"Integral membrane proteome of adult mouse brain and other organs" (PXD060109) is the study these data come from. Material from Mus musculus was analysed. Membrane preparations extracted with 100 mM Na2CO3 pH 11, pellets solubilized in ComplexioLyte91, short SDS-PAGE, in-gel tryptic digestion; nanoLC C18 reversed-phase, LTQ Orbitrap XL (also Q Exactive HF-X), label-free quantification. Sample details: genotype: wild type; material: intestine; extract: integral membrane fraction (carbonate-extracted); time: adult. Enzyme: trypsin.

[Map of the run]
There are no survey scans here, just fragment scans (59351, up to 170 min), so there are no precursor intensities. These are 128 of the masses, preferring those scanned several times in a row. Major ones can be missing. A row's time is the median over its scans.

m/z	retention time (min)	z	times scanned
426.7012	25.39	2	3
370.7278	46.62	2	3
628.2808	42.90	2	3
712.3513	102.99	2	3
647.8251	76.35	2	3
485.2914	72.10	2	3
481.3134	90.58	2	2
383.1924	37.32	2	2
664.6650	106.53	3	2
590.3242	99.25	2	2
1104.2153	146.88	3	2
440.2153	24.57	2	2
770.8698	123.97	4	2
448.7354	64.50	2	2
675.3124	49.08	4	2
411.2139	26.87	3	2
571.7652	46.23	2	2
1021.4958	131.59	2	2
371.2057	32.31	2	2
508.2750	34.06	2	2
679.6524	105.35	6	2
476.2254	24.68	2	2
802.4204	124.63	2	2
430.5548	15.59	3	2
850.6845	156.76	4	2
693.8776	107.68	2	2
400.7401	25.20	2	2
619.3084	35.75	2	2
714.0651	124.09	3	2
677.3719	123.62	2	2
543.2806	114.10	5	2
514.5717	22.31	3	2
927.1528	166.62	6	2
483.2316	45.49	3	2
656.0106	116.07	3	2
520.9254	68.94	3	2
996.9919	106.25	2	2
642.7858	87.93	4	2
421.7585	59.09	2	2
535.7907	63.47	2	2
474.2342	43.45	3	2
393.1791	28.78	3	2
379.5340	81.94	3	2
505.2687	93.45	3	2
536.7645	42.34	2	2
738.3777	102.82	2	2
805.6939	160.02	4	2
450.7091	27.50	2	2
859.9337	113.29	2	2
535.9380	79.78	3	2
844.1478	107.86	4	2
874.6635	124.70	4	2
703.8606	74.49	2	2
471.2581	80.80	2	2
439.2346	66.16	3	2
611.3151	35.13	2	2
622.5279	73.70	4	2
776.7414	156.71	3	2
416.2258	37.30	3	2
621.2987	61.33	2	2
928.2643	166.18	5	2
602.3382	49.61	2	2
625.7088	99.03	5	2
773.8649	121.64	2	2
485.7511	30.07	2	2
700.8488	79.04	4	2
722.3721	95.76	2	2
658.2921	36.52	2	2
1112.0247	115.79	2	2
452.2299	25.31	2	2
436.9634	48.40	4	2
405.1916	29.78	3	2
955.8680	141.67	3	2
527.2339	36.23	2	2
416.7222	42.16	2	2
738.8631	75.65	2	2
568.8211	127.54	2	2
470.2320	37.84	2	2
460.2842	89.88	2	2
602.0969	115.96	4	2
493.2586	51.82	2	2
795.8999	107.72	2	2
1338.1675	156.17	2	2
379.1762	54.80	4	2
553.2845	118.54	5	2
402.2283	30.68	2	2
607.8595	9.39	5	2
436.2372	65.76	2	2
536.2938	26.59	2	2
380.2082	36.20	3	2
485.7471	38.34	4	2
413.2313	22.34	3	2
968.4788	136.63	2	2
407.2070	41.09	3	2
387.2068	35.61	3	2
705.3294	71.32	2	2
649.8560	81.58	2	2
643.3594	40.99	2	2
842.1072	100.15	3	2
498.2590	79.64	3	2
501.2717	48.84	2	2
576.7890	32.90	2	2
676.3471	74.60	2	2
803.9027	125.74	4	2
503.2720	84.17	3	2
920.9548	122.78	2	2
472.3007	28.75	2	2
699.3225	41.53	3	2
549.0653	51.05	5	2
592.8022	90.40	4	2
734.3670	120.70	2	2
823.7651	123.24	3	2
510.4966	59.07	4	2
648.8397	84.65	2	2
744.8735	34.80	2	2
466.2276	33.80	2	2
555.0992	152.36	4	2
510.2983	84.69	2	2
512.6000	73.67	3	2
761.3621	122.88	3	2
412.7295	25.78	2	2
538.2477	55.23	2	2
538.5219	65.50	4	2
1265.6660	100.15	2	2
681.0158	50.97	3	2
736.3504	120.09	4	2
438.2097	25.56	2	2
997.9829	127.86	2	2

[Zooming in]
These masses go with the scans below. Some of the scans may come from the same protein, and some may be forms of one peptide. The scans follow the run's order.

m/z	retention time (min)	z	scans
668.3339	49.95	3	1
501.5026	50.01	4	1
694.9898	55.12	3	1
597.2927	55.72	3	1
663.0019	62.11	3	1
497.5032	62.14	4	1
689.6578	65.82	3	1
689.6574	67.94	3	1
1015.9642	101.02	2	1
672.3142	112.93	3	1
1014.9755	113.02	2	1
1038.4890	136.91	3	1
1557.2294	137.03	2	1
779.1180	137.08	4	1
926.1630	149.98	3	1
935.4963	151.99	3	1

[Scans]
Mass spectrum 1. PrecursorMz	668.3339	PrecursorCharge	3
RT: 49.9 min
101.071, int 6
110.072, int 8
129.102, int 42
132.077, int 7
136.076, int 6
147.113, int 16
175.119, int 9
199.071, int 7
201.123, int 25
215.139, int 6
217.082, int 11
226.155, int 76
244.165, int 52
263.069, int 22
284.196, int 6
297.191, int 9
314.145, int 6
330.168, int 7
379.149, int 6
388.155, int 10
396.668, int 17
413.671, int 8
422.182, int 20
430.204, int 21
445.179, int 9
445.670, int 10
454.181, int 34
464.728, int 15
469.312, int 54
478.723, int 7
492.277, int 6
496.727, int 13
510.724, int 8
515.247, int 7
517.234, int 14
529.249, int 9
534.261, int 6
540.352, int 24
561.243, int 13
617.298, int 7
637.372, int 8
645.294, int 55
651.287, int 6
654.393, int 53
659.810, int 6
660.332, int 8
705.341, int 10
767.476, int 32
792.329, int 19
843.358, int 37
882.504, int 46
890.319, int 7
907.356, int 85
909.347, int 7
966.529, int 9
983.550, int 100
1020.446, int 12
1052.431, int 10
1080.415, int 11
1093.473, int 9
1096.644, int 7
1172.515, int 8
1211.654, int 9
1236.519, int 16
Hits:
* GRSESQM[Oxidation]DITDINAPKPK - high, 99%
From: Neprilysin (Mme, Q61391)
Fragment annotation: 983.550 y9, 907.356 b8, 226.155 y2-H2O, 645.294 b6, 469.312 y4, 654.393 y6, 244.165 y2, 882.504 y8, 129.102 y1-H2O, 843.358 b8-CH4SO, 454.181 b8++, 767.476 y7, 540.352 y5, 263.069 M[Oxidation]D internal, 430.204 b4, 792.329 b7, 396.668 b7++, 1236.519 b11, 147.113 y1, 517.234 b5, 561.243 b10++, 1020.446 b9, 217.082 SE internal, 445.670 b8-NH3++, 388.155 b7-NH3++, 297.191 APK internal, 445.179 b8-H2O++, 966.529 y9-NH3, 1211.654 y11, 1172.515 b11-CH4SO, 510.724 b9++, 637.372 y6-NH3, 617.298 a6, 1096.644 y10, 330.168 DIT internal, 199.071 SE-H2O internal, 492.277 y9++, 314.145 b6-H2O++, 215.139 IT internal, 101.071 Q immonium

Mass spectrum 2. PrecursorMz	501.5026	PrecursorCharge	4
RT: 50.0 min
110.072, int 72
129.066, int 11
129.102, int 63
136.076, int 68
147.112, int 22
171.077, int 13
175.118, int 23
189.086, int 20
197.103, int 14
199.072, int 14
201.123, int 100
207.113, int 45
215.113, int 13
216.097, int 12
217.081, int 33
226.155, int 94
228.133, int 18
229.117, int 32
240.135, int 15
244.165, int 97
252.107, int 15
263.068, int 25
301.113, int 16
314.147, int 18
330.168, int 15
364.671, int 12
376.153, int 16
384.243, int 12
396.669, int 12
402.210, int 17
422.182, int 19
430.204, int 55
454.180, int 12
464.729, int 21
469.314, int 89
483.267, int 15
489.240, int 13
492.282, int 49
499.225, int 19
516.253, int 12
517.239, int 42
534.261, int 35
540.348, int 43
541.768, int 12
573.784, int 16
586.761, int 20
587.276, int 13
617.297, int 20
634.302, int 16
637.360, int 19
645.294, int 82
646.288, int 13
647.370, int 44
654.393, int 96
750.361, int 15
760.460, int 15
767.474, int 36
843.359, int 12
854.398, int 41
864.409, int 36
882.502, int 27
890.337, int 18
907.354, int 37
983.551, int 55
The same neutral mass as scan 1, at another charge and at about the same time. The peaks in common include scan 1's y2, y4, y5, y6, y7, y8, y9 and y9++.
Hits:
* GRSESQM[Oxidation]DITDINAPKPK - high, 99%
From: Neprilysin (Mme, Q61391)
Fragment annotation: 201.123 DI-CO internal, 244.165 y2, 654.393 y6, 226.155 y2-H2O, 469.314 y4, 645.294 b6, 129.102 y1-H2O, 430.204 b4, 983.551 y9, 492.282 y9++, 540.348 y5, 517.239 b5, 907.354 b8, 767.474 y7, 217.081 SE internal, 229.117 DI internal, 882.502 y8, 263.068 M[Oxidation]D internal, 147.112 y1, 189.086 SE-CO internal, 617.297 a6, 499.225 b5-H2O, 637.360 y6-NH3, 228.133 IN internal, 314.147 b6-H2O++, 890.337 b8-NH3, 402.210 a4, 376.153 M[Oxidation]DI internal, 483.267 y9-H2O++, 330.168 DIT internal, 199.072 SE-H2O internal, 197.103 b2-NH3, 587.276 b16+++, 489.240 a5, 384.243 y7++, 396.669 b7++, 216.097 SQ internal, 843.359 b8-CH4SO, 454.180 b8++

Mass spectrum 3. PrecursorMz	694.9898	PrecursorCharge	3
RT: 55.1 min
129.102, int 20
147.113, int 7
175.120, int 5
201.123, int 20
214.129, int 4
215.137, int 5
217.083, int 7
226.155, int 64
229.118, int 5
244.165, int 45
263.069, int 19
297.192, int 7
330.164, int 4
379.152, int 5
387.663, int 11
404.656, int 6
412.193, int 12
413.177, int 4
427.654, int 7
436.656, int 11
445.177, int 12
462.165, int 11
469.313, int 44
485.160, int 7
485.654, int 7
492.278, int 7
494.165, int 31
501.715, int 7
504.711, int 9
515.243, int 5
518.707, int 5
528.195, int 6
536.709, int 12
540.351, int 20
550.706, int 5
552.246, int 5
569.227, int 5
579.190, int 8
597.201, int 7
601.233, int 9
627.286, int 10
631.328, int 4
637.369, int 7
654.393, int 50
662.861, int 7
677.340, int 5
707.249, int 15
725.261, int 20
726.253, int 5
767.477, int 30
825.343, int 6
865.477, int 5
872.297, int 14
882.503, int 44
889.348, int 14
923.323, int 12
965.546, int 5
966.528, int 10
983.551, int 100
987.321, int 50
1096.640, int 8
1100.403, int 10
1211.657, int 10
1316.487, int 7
Relative to scan 2, this peptide measures about 79.97 Da heavier. The peaks in common include that scan's y2, y4, y5, y6, y7, y8, y9 and y9++. Moved by the same mass, divided by the ion's charge: that scan's b5 to 597.201, b6 to 725.261, b7++ to 436.656, b8 to 987.321, b8++ to 494.165.
Hits:
* GRS[Phospho]ESQM[Oxidation]DITDINAPKPK - fairly high, 90%
* GRSES[Phospho]QM[Oxidation]DITDINAPKPK - very low, 5%
Too few site-determining ions to place the modification firmly.
From: Neprilysin (Mme, Q61391)
Fragment annotation (top candidate): 983.551 y9, 226.155 y2-H2O, 654.393 y6, 987.321 b8, 244.165 y2, 882.503 y8, 469.313 y4, 494.165 b8++, 767.477 y7, 540.351 y5, 129.102 y1-H2O, 725.261 b6, 201.123 DI-CO internal, 263.069 M[Oxidation]D internal, 707.249 b6-H2O, 889.348 b8-H3PO4, 872.297 b7, 445.177 b8-H3PO4++, 923.323 b8-CH4SO, 412.193 b4-H3PO4, 387.663 b7-H3PO4++, 436.656 b7++, 1211.657 y11, 627.286 b6-H3PO4, 1100.403 b9, 966.528 y9-NH3, 601.233 b10++, 579.190 b5-H2O, 1096.640 y10, 1316.487 b11, 492.278 y9++, 147.113 y1, 297.192 APK internal, 637.369 y6-NH3, 597.201 b5, 501.715 b9-H3PO4++, 485.160 b8-H2O++, 217.083 ES internal, 485.654 b8-NH3++, 229.118 DI internal, 965.546 y9-H2O, 550.706 b9++, 552.246 b10-H3PO4++, 215.137 IT internal, 865.477 y8-NH3, 330.164 DIT internal, 214.129 b2

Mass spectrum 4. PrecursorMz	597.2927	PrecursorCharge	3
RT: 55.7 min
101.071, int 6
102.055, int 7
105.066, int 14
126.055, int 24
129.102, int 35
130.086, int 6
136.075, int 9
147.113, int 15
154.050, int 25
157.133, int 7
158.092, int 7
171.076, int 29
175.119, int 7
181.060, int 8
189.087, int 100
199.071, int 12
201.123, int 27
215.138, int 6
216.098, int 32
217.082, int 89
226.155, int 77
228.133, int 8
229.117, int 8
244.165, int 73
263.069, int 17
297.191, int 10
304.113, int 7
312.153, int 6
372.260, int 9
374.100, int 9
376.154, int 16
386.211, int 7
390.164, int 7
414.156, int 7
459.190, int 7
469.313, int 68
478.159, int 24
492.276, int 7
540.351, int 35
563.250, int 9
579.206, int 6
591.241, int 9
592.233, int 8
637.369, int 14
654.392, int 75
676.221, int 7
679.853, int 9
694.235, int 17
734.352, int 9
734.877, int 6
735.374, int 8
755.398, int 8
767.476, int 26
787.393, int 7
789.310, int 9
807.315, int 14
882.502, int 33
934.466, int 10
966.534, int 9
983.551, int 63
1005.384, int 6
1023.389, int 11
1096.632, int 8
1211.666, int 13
Relative to scan 1, this peptide measures about 213.12 Da lighter. The peaks in common include that scan's y5, y6, y7, y8, y9, y9++, y10 and y11. Moved by the same mass: scan 1's b4 to 217.082 (b2 here), b5 to 304.113 (b3 here), b7 to 579.206 (b5 here), b8 to 694.235 (b6 here), b9 to 807.315 (b7 here).
Hits:
* SESQM[Oxidation]DITDINAPKPK - high, 99%
From: Neprilysin (Mme, Q61391)
Fragment annotation: 189.087 a2, 217.082 b2, 226.155 y2-H2O, 654.392 y6, 244.165 y2, 469.313 y4, 983.551 y9, 129.102 y1-H2O, 540.351 y5, 882.502 y8, 216.098 SQ internal, 201.123 DI-CO internal, 767.476 y7, 478.159 SQM[Oxidation]D internal, 694.235 b6, 263.069 M[Oxidation]D internal, 376.154 M[Oxidation]DI internal, 147.113 y1, 807.315 b7, 637.369 y6-NH3, 1211.666 y11, 199.071 b2-H2O, 1023.389 b9, 297.191 APK internal, 789.310 b7-H2O, 679.853 y12++, 372.260 y3, 1096.632 y10, 228.133 IN internal, 735.374 y13-NH3++, 755.398 y14-CH4SO++, 229.117 DI internal, 676.221 b6-H2O, 492.276 y9++, 787.393 y14++, 102.055 E immonium, 304.113 b3, 579.206 b5, 101.071 Q immonium, 130.086 y1-NH3, 734.877 y13-H2O++, 1005.384 b9-H2O, 215.138 IT internal

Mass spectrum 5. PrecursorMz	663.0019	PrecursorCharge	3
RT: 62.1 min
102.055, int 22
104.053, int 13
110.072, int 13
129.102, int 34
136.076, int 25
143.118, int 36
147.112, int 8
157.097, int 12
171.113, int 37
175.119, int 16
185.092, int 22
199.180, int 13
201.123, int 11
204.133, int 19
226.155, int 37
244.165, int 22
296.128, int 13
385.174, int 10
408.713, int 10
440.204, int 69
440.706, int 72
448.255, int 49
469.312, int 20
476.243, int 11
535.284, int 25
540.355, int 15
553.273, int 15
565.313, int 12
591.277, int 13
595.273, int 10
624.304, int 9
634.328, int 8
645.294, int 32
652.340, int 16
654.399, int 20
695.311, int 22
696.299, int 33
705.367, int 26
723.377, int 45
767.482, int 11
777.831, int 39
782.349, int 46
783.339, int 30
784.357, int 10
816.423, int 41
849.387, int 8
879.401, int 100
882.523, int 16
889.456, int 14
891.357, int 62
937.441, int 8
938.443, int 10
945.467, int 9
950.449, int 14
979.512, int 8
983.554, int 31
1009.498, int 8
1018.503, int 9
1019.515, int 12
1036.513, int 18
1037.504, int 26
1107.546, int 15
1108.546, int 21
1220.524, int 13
Compared with scan 1, this peptide measures about 16.00 Da lighter. The peaks in common include that scan's b6, y1, y2, y4, y5, y6, y7 and y9. Shifted by that mass: scan 1's b8 to 891.357, b11 to 1220.524.
Hits:
* GRSESQMDITDINAPKPK - high, 99%
From: Neprilysin (Mme, Q61391)
Fragment annotation: 891.357 b8, 226.155 y2-H2O, 129.102 y1-H2O, 645.294 b6, 983.554 y9, 244.165 y2, 102.055 E immonium, 654.399 y6, 469.312 y4, 540.355 y5, 104.053 M immonium, 1220.524 b11, 767.482 y7, 147.112 y1
Another precursor seems to contribute: VASVAHSAPSEAPSC[Carbamidomethyl]SPFGK (3+), giving 171.113 b2, 204.133 y2, 448.255 y4, 535.284 y5, 565.313 b6, 652.340 b7, 723.377 b8, 782.349 y7, 879.401 y8, 1036.513 b11, 1107.546 b12

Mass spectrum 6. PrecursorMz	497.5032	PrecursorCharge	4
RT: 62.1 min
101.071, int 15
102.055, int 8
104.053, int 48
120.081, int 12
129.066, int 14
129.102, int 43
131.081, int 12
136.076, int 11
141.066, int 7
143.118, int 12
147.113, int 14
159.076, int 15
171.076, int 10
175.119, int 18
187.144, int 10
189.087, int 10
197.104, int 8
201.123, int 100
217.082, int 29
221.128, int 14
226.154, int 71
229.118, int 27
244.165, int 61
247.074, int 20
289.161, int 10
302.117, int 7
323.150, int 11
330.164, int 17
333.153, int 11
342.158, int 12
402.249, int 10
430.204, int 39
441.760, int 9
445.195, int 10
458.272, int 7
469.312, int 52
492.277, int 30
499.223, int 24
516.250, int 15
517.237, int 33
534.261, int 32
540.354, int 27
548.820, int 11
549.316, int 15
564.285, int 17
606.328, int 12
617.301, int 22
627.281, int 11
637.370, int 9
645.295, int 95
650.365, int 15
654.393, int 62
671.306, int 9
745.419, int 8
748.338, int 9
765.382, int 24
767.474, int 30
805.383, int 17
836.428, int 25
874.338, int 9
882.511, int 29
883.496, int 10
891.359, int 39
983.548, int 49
The same neutral mass as scan 5, in a different charge state and at about the same time. Recurring here: scan 5's b8, y1, y2, y4, y5, y6, y7 and y9.
Hits:
* GRSESQMDITDINAPKPK - high, 99%
From: Neprilysin (Mme, Q61391)
Fragment annotation: 201.123 DI-CO internal, 645.295 b6, 226.154 y2-H2O, 654.393 y6, 244.165 y2, 469.312 y4, 983.548 y9, 104.053 M immonium, 129.102 y1-H2O, 430.204 b4, 891.359 b8, 517.237 b5, 492.277 y9++, 767.474 y7, 217.082 SE internal, 882.511 y8, 229.118 DI internal, 540.354 y5, 499.223 b5-H2O, 617.301 a6, 247.074 MD internal, 330.164 DIT internal, 101.071 Q immonium, 147.113 y1, 606.328 y11++, 548.820 y10++, 323.150 b6++, 627.281 b6-H2O, 445.195 DITD internal, 189.087 SE-CO internal, 874.338 b8-NH3, 441.760 y8++, 637.370 y6-NH3, 197.104 b2-NH3, 102.055 E immonium

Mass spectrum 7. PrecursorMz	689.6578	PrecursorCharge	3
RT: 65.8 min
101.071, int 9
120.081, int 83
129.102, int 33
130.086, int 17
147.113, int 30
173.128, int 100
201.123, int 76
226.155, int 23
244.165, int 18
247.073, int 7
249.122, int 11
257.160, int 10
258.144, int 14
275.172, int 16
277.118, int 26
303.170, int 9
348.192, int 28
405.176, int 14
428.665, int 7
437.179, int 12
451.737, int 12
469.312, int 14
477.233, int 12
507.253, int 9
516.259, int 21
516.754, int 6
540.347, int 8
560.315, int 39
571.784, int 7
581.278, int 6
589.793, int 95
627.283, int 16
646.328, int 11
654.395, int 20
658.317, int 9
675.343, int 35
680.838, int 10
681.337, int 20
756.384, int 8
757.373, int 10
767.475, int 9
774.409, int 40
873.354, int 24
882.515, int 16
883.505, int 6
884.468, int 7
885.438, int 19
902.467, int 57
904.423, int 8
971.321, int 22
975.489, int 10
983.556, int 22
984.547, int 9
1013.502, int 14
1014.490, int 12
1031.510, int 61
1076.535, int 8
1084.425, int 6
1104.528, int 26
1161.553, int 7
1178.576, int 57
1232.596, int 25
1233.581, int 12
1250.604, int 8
Relative to scan 3, this peptide measures about 16.00 Da lighter. The peaks in common include scan 3's y1, y2, y4, y5, y6, y7, y8 and y9. Moved by the same mass: that scan's b8 to 971.321, b9 to 1084.425.
Hits:
* GRSES[Phospho]QMDITDINAPKPK - low, 50%
* GRS[Phospho]ESQMDITDINAPKPK - low, 45%
Too few site-determining ions to place the modification firmly.
From: Neprilysin (Mme, Q61391)
Fragment annotation (top candidate): 129.102 y1-H2O, 147.113 y1, 873.354 b8-H3PO4, 226.155 y2-H2O, 983.556 y9, 971.321 b8, 654.395 y6, 244.165 y2, 130.086 y1-NH3, 882.515 y8, 627.283 b6-H3PO4, 469.312 y4, 437.179 b8-H3PO4++, 101.071 Q immonium, 767.475 y7, 540.347 y5, 1084.425 b9

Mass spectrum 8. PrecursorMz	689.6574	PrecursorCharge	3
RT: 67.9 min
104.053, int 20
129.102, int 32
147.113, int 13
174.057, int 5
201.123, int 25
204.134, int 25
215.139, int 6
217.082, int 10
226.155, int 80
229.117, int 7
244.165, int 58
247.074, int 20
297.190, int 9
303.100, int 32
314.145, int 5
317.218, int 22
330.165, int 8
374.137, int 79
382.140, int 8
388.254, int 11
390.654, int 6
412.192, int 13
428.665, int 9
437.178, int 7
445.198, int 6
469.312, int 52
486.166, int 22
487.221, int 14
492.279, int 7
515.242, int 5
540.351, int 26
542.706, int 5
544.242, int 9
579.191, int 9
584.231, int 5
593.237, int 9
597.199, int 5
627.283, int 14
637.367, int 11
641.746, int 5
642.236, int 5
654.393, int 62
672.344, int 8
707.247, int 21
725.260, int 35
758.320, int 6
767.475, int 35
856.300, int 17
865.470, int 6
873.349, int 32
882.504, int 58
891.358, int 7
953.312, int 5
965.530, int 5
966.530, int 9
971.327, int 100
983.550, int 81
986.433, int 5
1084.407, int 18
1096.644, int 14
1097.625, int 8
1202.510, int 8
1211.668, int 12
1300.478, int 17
Compared with scan 3, this peptide measures about 16.00 Da lighter. The peaks in common include scan 3's y5, y6, y7, y8, y9, y9++, y10 and y11. Shifted by that mass, divided by the ion's charge: that scan's b7 to 856.300, b8 to 971.327, b8++ to 486.166, b9 to 1084.407, b9++ to 542.706.
Hits:
* GRS[Phospho]ESQMDITDINAPKPK - fairly high, 95%
From: Neprilysin (Mme, Q61391)
Fragment annotation: 971.327 b8, 983.550 y9, 226.155 y2-H2O, 654.393 y6, 244.165 y2, 882.504 y8, 469.312 y4, 725.260 b6, 767.475 y7, 873.349 b8-H3PO4, 129.102 y1-H2O, 540.351 y5, 201.123 DI-CO internal, 486.166 b8++, 707.247 b6-H2O, 247.074 b4-NH3++, 104.053 M immonium, 1084.407 b9, 856.300 b7, 1300.478 b11, 1096.644 y10, 627.283 b6-H3PO4, 412.192 b4-H3PO4, 147.113 y1, 1211.668 y11, 637.367 y6-NH3, 217.082 ES internal, 593.237 b10++, 966.530 y9-NH3, 544.242 b10-H3PO4++, 297.190 APK internal, 579.191 b5-H2O, 1202.510 b11-H3PO4, 330.165 DIT internal, 229.117 DI internal, 492.279 y9++, 437.178 b8-H3PO4++, 758.320 b7-H3PO4, 865.470 y8-NH3, 215.139 IT internal, 314.145 b6-H3PO4++, 641.746 b11-H2O++, 986.433 b9-H3PO4, 953.312 b8-H2O, 542.706 b9++, 597.199 b5, 642.236 b11-NH3++, 584.231 b10-H2O++, 965.530 y9-H2O

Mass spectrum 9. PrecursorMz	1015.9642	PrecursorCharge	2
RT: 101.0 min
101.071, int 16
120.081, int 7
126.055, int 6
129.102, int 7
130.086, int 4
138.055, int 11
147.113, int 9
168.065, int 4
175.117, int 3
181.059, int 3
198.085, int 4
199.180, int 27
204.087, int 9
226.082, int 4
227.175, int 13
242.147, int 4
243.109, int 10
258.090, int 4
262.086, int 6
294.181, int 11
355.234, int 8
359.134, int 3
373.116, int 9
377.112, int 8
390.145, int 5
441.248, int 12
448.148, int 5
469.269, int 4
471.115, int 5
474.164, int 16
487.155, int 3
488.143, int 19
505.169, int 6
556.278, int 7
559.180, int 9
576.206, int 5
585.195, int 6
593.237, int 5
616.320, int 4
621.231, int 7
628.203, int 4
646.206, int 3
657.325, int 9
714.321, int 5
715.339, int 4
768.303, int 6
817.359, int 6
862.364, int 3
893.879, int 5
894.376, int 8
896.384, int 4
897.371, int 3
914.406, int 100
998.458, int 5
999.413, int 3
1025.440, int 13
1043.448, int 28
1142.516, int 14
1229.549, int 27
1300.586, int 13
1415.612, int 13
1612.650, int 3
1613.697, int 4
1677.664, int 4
Hits:
* LIQNM[Oxidation]DASVEPC[Carbamidomethyl]TDFFK - high, 99%
From: Neprilysin (Mme, Q61391)
Fragment annotation: 914.406 y7, 1043.448 y8, 199.180 a2, 1229.549 y10, 101.071 Q immonium, 474.164 PC[Carbamidomethyl]TD internal, 1142.516 y9, 1025.440 y8-H2O, 227.175 b2, 1300.586 y11, 1415.612 y12, 441.248 y3, 294.181 y2, 243.109 QN internal, 657.325 y5, 147.113 y1, 894.376 y15-H2O++ isotope, 377.112 NM[Oxidation]D internal, 355.234 b3, 621.231 PC[Carbamidomethyl]TDF internal, 556.278 y4, 129.102 y1-H2O, 120.081 F immonium, 262.086 NM[Oxidation] internal, 817.359 y6, 768.303 PC[Carbamidomethyl]TDFF internal, 505.169 QNM[Oxidation]D internal, 448.148 NM[Oxidation]DA internal, 390.145 QNM[Oxidation] internal, 893.879 y15-H2O++, 130.086 y1-NH3, 258.090 PC[Carbamidomethyl] internal

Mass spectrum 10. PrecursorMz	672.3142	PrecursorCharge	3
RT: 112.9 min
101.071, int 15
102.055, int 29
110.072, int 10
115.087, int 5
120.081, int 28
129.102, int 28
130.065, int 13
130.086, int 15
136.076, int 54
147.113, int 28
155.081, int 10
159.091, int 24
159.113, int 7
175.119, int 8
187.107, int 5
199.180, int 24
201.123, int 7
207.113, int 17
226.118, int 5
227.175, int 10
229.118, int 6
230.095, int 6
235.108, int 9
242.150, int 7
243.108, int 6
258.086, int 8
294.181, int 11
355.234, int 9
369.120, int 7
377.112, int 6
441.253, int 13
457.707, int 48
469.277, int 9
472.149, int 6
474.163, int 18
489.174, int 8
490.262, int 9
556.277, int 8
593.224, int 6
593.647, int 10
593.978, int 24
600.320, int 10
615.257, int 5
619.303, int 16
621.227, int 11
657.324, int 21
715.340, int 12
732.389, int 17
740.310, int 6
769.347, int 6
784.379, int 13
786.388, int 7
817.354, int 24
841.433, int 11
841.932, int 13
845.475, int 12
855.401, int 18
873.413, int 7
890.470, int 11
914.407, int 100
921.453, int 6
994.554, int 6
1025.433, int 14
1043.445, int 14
Compared with scan 9, this peptide measures about 15.99 Da lighter. Shared peaks include that scan's y1, y2, y3, y4, y5, y6, y7 and y8.
Hits:
* LIQNMDASVEPC[Carbamidomethyl]TDFFK - high, 99%
From: Neprilysin (Mme, Q61391)
Fragment annotation: 914.407 y7, 457.707 y7++, 102.055 E immonium, 147.113 y1, 120.081 F immonium, 129.102 y1-H2O, 817.354 y6, 199.180 a2, 657.324 y5, 474.163 PC[Carbamidomethyl]TD internal, 855.401 b8-H2O, 130.086 y1-NH3, 101.071 Q immonium, 1025.433 y8-H2O, 1043.445 y8, 441.253 y3, 715.340 b6, 294.181 y2, 600.320 b5, 227.175 b2, 469.277 b4, 355.234 b3, 556.277 y4, 489.174 QNMD internal, 242.150 IQ internal, 159.113 SV-CO internal, 786.388 b7, 201.123 VE-CO internal, 873.413 b8, 243.108 QN internal, 377.112 C[Carbamidomethyl]TD internal, 229.118 VE internal, 769.347 b7-NH3, 187.107 SV internal

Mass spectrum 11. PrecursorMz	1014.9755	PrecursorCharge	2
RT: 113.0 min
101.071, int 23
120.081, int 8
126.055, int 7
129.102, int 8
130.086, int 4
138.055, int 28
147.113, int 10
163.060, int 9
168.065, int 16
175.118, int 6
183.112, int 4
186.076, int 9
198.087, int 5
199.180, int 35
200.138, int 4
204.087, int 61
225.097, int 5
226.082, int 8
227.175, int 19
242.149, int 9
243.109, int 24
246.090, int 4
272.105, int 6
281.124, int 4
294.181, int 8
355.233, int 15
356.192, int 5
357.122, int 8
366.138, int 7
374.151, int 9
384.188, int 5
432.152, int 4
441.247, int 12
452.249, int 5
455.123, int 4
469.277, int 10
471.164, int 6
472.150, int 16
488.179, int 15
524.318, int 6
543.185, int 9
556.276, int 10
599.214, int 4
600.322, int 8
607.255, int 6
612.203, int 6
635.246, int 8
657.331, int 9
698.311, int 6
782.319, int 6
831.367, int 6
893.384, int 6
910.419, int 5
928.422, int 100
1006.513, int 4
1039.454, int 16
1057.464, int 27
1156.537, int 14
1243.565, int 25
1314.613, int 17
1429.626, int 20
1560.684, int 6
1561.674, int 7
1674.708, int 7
Compared with scan 10, this peptide measures about 14.02 Da heavier. The peaks in common include scan 10's b3, b4, b5, y1, y2, y3, y4 and y5. Shifted by that mass: scan 10's y6 to 831.367, y7 to 928.422, y8 to 1057.464.
Hits:
* LIQNMDASVEPC[Propionamide]TDFFK - fairly high, 90%
From: Neprilysin (Mme, Q61391)
Fragment annotation: 928.422 y7, 199.180 a2, 1057.464 y8, 1243.565 y10, 243.109 QN internal, 101.071 Q immonium, 1429.626 y12, 227.175 b2, 1314.613 y11, 1039.454 y8-H2O, 355.233 b3, 488.179 PC[Propionamide]TD internal, 1156.537 y9, 441.247 y3, 469.277 b4, 556.276 y4, 147.113 y1, 242.149 IQ internal, 657.331 y5, 374.151 QNM internal, 294.181 y2, 635.246 PC[Propionamide]TDF internal, 120.081 F immonium, 129.102 y1-H2O, 600.322 b5, 1674.708 y14, 1560.684 y13, 698.311 b6-NH3, 893.384 y15-NH3++, 782.319 PC[Propionamide]TDFF internal, 272.105 PC[Propionamide] internal, 831.367 y6, 910.419 y7-H2O, 356.192 IQN internal, 452.249 b4-NH3, 432.152 NMDA internal, 246.090 NM internal, 130.086 y1-NH3

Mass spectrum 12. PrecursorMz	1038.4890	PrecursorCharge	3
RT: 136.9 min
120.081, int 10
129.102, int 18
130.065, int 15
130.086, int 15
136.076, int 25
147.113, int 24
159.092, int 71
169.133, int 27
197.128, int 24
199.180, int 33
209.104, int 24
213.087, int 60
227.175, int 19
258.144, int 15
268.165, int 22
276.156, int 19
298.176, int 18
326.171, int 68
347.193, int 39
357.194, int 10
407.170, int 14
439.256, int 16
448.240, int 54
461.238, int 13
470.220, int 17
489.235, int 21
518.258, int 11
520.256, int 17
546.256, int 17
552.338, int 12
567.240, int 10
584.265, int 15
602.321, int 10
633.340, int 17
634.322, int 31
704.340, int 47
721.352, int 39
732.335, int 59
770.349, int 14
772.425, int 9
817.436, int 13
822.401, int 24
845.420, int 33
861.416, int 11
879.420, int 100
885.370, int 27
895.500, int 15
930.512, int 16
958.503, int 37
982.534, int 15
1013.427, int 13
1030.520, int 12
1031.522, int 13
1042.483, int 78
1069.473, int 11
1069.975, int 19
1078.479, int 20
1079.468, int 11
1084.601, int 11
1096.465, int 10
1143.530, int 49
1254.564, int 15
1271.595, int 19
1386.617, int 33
Hits:
* LLPDIYGWPVASDNWDQTYGTSWTAEK - high, 99%
From: Neprilysin (Mme, Q61391)
Fragment annotation: 879.420 y8, 1042.483 y9, 159.092 W immonium, 326.171 LPD internal, 213.087 PD internal, 732.335 PDIYGW internal, 448.240 y4, 1143.530 y10, 347.193 y3, 721.352 y6, 958.503 b8, 1386.617 y12, 199.180 a2, 634.322 y5, 169.133 PV-CO internal, 136.076 Y immonium, 197.128 PV internal, 147.113 y1, 822.401 y7, 268.165 PVA internal, 489.235 PDIY internal, 1078.479 y19++, 227.175 b2, 1271.595 y11, 276.156 y2, 1069.975 y19-NH3++, 129.102 y1-H2O, 520.256 IYGW internal, 546.256 PDIYG internal, 439.256 b4, 930.512 a8, 258.144 y2-H2O, 130.086 y1-NH3, 1254.564 y11-NH3, 584.265 PVASDN internal, 407.170 YGW internal, 552.338 b5, 1069.473 y19-H2O++, 861.416 y8-H2O, 772.425 b7

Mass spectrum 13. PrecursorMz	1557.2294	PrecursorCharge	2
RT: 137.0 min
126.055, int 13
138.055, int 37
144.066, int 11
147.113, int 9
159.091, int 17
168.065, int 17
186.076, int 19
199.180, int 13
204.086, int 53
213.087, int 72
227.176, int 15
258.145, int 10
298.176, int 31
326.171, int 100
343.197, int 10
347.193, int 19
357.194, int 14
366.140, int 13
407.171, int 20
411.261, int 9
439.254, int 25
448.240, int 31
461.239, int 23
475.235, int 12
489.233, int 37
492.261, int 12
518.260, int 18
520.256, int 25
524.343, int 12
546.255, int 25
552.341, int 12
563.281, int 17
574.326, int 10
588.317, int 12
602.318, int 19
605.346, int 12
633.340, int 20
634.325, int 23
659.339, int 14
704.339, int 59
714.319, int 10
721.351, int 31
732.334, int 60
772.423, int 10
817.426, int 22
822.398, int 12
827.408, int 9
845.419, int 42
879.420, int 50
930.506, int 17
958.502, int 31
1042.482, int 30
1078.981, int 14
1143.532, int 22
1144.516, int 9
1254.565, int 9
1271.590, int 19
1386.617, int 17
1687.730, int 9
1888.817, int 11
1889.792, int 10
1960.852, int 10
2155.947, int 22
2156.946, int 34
The same neutral mass as scan 12, at another charge and at about the same time. The peaks in common include scan 12's y5, y6, y7, y8, y9, y10, y11 and y12.
Hits:
* LLPDIYGWPVASDNWDQTYGTSWTAEK - high, 99%
From: Neprilysin (Mme, Q61391)
Fragment annotation: 326.171 LPD internal, 732.334 PDIYGW internal, 879.420 y8, 489.233 PDIY internal, 2156.946 y19 isotope, 721.351 y6, 448.240 y4, 958.502 b8, 1042.482 y9, 546.255 PDIYG internal, 520.256 IYGW internal, 439.254 b4, 634.325 y5, 1143.532 y10, 2155.947 y19, 407.171 YGW internal, 1271.590 y11, 347.193 y3, 1386.617 y12, 930.506 a8, 159.091 W immonium, 227.176 b2, 199.180 a2, 552.341 b5, 822.398 y7, 524.343 a5, 772.423 b7, 258.145 y2-H2O, 147.113 y1, 1254.565 y11-NH3, 411.261 a4

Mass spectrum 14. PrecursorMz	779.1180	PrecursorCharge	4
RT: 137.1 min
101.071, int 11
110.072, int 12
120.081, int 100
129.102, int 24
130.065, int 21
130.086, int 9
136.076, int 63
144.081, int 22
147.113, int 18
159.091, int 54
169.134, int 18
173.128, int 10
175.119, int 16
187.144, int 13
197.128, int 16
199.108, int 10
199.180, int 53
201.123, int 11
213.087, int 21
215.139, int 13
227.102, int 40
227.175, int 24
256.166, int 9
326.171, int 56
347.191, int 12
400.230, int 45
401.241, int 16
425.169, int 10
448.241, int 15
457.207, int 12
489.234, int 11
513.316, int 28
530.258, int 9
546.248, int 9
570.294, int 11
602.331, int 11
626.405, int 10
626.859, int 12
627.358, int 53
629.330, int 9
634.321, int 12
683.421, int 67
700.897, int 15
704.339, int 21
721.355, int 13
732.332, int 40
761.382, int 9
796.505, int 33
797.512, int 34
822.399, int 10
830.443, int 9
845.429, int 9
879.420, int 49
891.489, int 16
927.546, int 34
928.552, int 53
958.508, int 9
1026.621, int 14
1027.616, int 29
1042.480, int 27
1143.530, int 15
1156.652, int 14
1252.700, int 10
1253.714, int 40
The same neutral mass as scan 13, at another charge and at about the same time. Recurring here: that scan's y3, y4, y5, y6, y7, y8, y9 and y10.
Hits:
* LLPDIYGWPVASDNWDQTYGTSWTAEK - fairly high, 90%
From: Neprilysin (Mme, Q61391)
Fragment annotation: 136.076 Y immonium, 326.171 LPD internal, 159.091 W immonium, 199.180 a2, 879.420 y8, 732.332 PDIYGW internal, 1042.480 y9, 129.102 y1-H2O, 227.175 b2, 147.113 y1, 448.241 y4, 1143.530 y10, 721.355 y6, 634.321 y5, 347.191 y3, 101.071 Q immonium, 489.234 PDIY internal, 822.399 y7, 958.508 b8, 130.086 y1-NH3
Another precursor seems to contribute: VGFPEVMLGILPGAR (2+), giving 175.119 y1, 400.230 y4, 513.316 y5, 530.258 b5, 629.330 b6, 683.421 y7, 796.505 y8, 927.546 y9, 1252.700 y12

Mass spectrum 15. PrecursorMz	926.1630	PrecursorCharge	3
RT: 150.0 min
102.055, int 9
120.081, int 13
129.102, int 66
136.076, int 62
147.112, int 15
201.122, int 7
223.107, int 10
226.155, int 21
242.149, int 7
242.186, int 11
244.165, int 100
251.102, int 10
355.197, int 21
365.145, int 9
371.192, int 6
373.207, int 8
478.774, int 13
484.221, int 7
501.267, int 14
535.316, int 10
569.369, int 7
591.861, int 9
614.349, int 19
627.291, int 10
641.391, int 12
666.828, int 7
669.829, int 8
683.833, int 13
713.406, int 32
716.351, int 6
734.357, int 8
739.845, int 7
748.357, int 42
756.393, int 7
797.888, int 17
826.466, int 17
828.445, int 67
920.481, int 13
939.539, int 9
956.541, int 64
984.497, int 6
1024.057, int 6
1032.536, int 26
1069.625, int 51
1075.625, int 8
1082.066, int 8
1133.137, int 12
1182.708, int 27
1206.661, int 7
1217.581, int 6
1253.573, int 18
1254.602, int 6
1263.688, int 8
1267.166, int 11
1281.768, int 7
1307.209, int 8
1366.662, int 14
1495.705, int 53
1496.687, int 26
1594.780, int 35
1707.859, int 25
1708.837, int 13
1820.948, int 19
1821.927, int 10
Hits:
* YSNFDILRDELEVILKDVLQEPK - high, 99%
From: Neprilysin (Mme, Q61391)
Fragment annotation: 244.165 y2, 828.445 y7, 129.102 y1-H2O, 956.541 y8, 136.076 Y immonium, 1495.705 b12, 1069.625 y9, 748.357 b12++, 1594.780 b13, 1182.708 y10, 1032.536 b17++, 1707.859 b14, 355.197 y3-H2O, 226.155 y2-H2O, 1820.948 b15, 614.349 y5, 1253.573 b10, 797.888 b13++, 147.112 y1, 501.267 y4, 1366.662 b11, 478.774 y8++, 683.833 b11++, 120.081 F immonium, 920.481 p-NH3+++, 641.391 y11++, 1133.137 y19++, 1267.166 b21++, 242.186 LK internal, 627.291 b10++, 223.107 a2, 535.316 y9++, 251.102 b2, 365.145 b3, 591.861 y10++, 102.055 E immonium, 1307.209 y22++, 1075.625 y18++, 1082.066 b18++, 373.207 y3, 1263.688 y21++, 739.845 b12-NH3++, 242.149 LQ internal, 1281.768 y11, 1206.661 y20++, 371.192 LQE internal

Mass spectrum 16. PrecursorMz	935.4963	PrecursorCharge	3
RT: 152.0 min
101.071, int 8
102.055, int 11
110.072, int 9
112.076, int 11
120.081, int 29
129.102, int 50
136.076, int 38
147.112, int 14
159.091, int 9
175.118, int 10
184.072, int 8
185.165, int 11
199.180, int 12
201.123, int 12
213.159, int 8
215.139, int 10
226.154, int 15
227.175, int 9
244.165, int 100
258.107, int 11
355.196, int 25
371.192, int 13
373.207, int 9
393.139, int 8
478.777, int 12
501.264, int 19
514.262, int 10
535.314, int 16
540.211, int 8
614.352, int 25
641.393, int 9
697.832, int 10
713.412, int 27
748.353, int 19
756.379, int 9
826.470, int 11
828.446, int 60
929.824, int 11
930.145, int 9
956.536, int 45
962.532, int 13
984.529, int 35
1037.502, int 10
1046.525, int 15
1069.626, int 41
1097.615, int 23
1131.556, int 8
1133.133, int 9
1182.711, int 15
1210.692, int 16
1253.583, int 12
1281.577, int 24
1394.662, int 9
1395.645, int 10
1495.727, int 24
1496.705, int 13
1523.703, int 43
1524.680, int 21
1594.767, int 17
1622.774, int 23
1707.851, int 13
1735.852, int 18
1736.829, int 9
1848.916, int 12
Hits:
* YS[Formyl]NFDILRDELEVILKDVLQEPK - low, 50%
* [Formyl]-YSNFDILRDELEVILKDVLQEPK - very low, 35%
* another sequence or form - very low, 15%
Too few site-determining ions to place the modification firmly.
From: Neprilysin (Mme, Q61391)
Fragment annotation (top candidate): 244.165 y2, 828.446 y7, 129.102 y1-H2O, 956.536 y8, 1523.703 b12, 1069.626 y9, 136.076 Y immonium, 120.081 F immonium, 713.412 y6, 355.196 y3-H2O, 614.352 y5, 1281.577 b10, 1622.774 b13, 501.264 y4, 1735.852 b14, 1594.767 a13, 535.314 y9++, 1046.525 b17++, 226.154 y2-H2O, 1182.711 y10, 147.112 y1, 962.532 y16++, 371.192 LQE internal, 1707.851 a14, 1253.583 a10, 199.180 IL-CO internal, 1848.916 b15, 478.777 y8++, 258.107 QE internal, 102.055 E immonium, 929.824 p-NH3+++, 185.165 VI-CO internal, 1037.502 b8, 697.832 b11++, 514.262 LRDE internal, 1394.662 b11, 641.393 y11++, 227.175 IL internal, 1133.133 y19++, 373.207 y3, 393.139 b3, 540.211 b4, 213.159 VI internal, 101.071 Q immonium

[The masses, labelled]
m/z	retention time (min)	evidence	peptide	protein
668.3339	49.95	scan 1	GRSESQM[Oxidation]DITDINAPKPK	Mme
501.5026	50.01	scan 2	GRSESQM[Oxidation]DITDINAPKPK	Mme
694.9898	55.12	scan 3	GRS[Phospho]ESQM[Oxidation]DITDINAPKPK (site uncertain)	Mme
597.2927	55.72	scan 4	SESQM[Oxidation]DITDINAPKPK	Mme
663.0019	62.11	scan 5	GRSESQMDITDINAPKPK	Mme
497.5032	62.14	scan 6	GRSESQMDITDINAPKPK	Mme
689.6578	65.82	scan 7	GRSES[Phospho]QMDITDINAPKPK (site uncertain)	Mme
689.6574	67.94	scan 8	GRS[Phospho]ESQMDITDINAPKPK	Mme
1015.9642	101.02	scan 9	LIQNM[Oxidation]DASVEPC[Carbamidomethyl]TDFFK	Mme
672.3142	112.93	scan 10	LIQNMDASVEPC[Carbamidomethyl]TDFFK	Mme
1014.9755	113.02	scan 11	LIQNMDASVEPC[Propionamide]TDFFK	Mme
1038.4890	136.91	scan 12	LLPDIYGWPVASDNWDQTYGTSWTAEK	Mme
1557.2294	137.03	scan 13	LLPDIYGWPVASDNWDQTYGTSWTAEK	Mme
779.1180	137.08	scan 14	LLPDIYGWPVASDNWDQTYGTSWTAEK	Mme
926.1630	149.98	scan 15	YSNFDILRDELEVILKDVLQEPK	Mme
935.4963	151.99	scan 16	YS[Formyl]NFDILRDELEVILKDVLQEPK (site uncertain)	Mme

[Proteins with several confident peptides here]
- Scans 1, 2, 3, 4, 5, 6, 7, 8, 9, 10, 11, 12, 13, 14, 15 and 16: 5 peptides of Neprilysin (Mme, Q61391). These scans cover residues 2-19, 69-85, 104-126 and 160-186 of its 750 residues.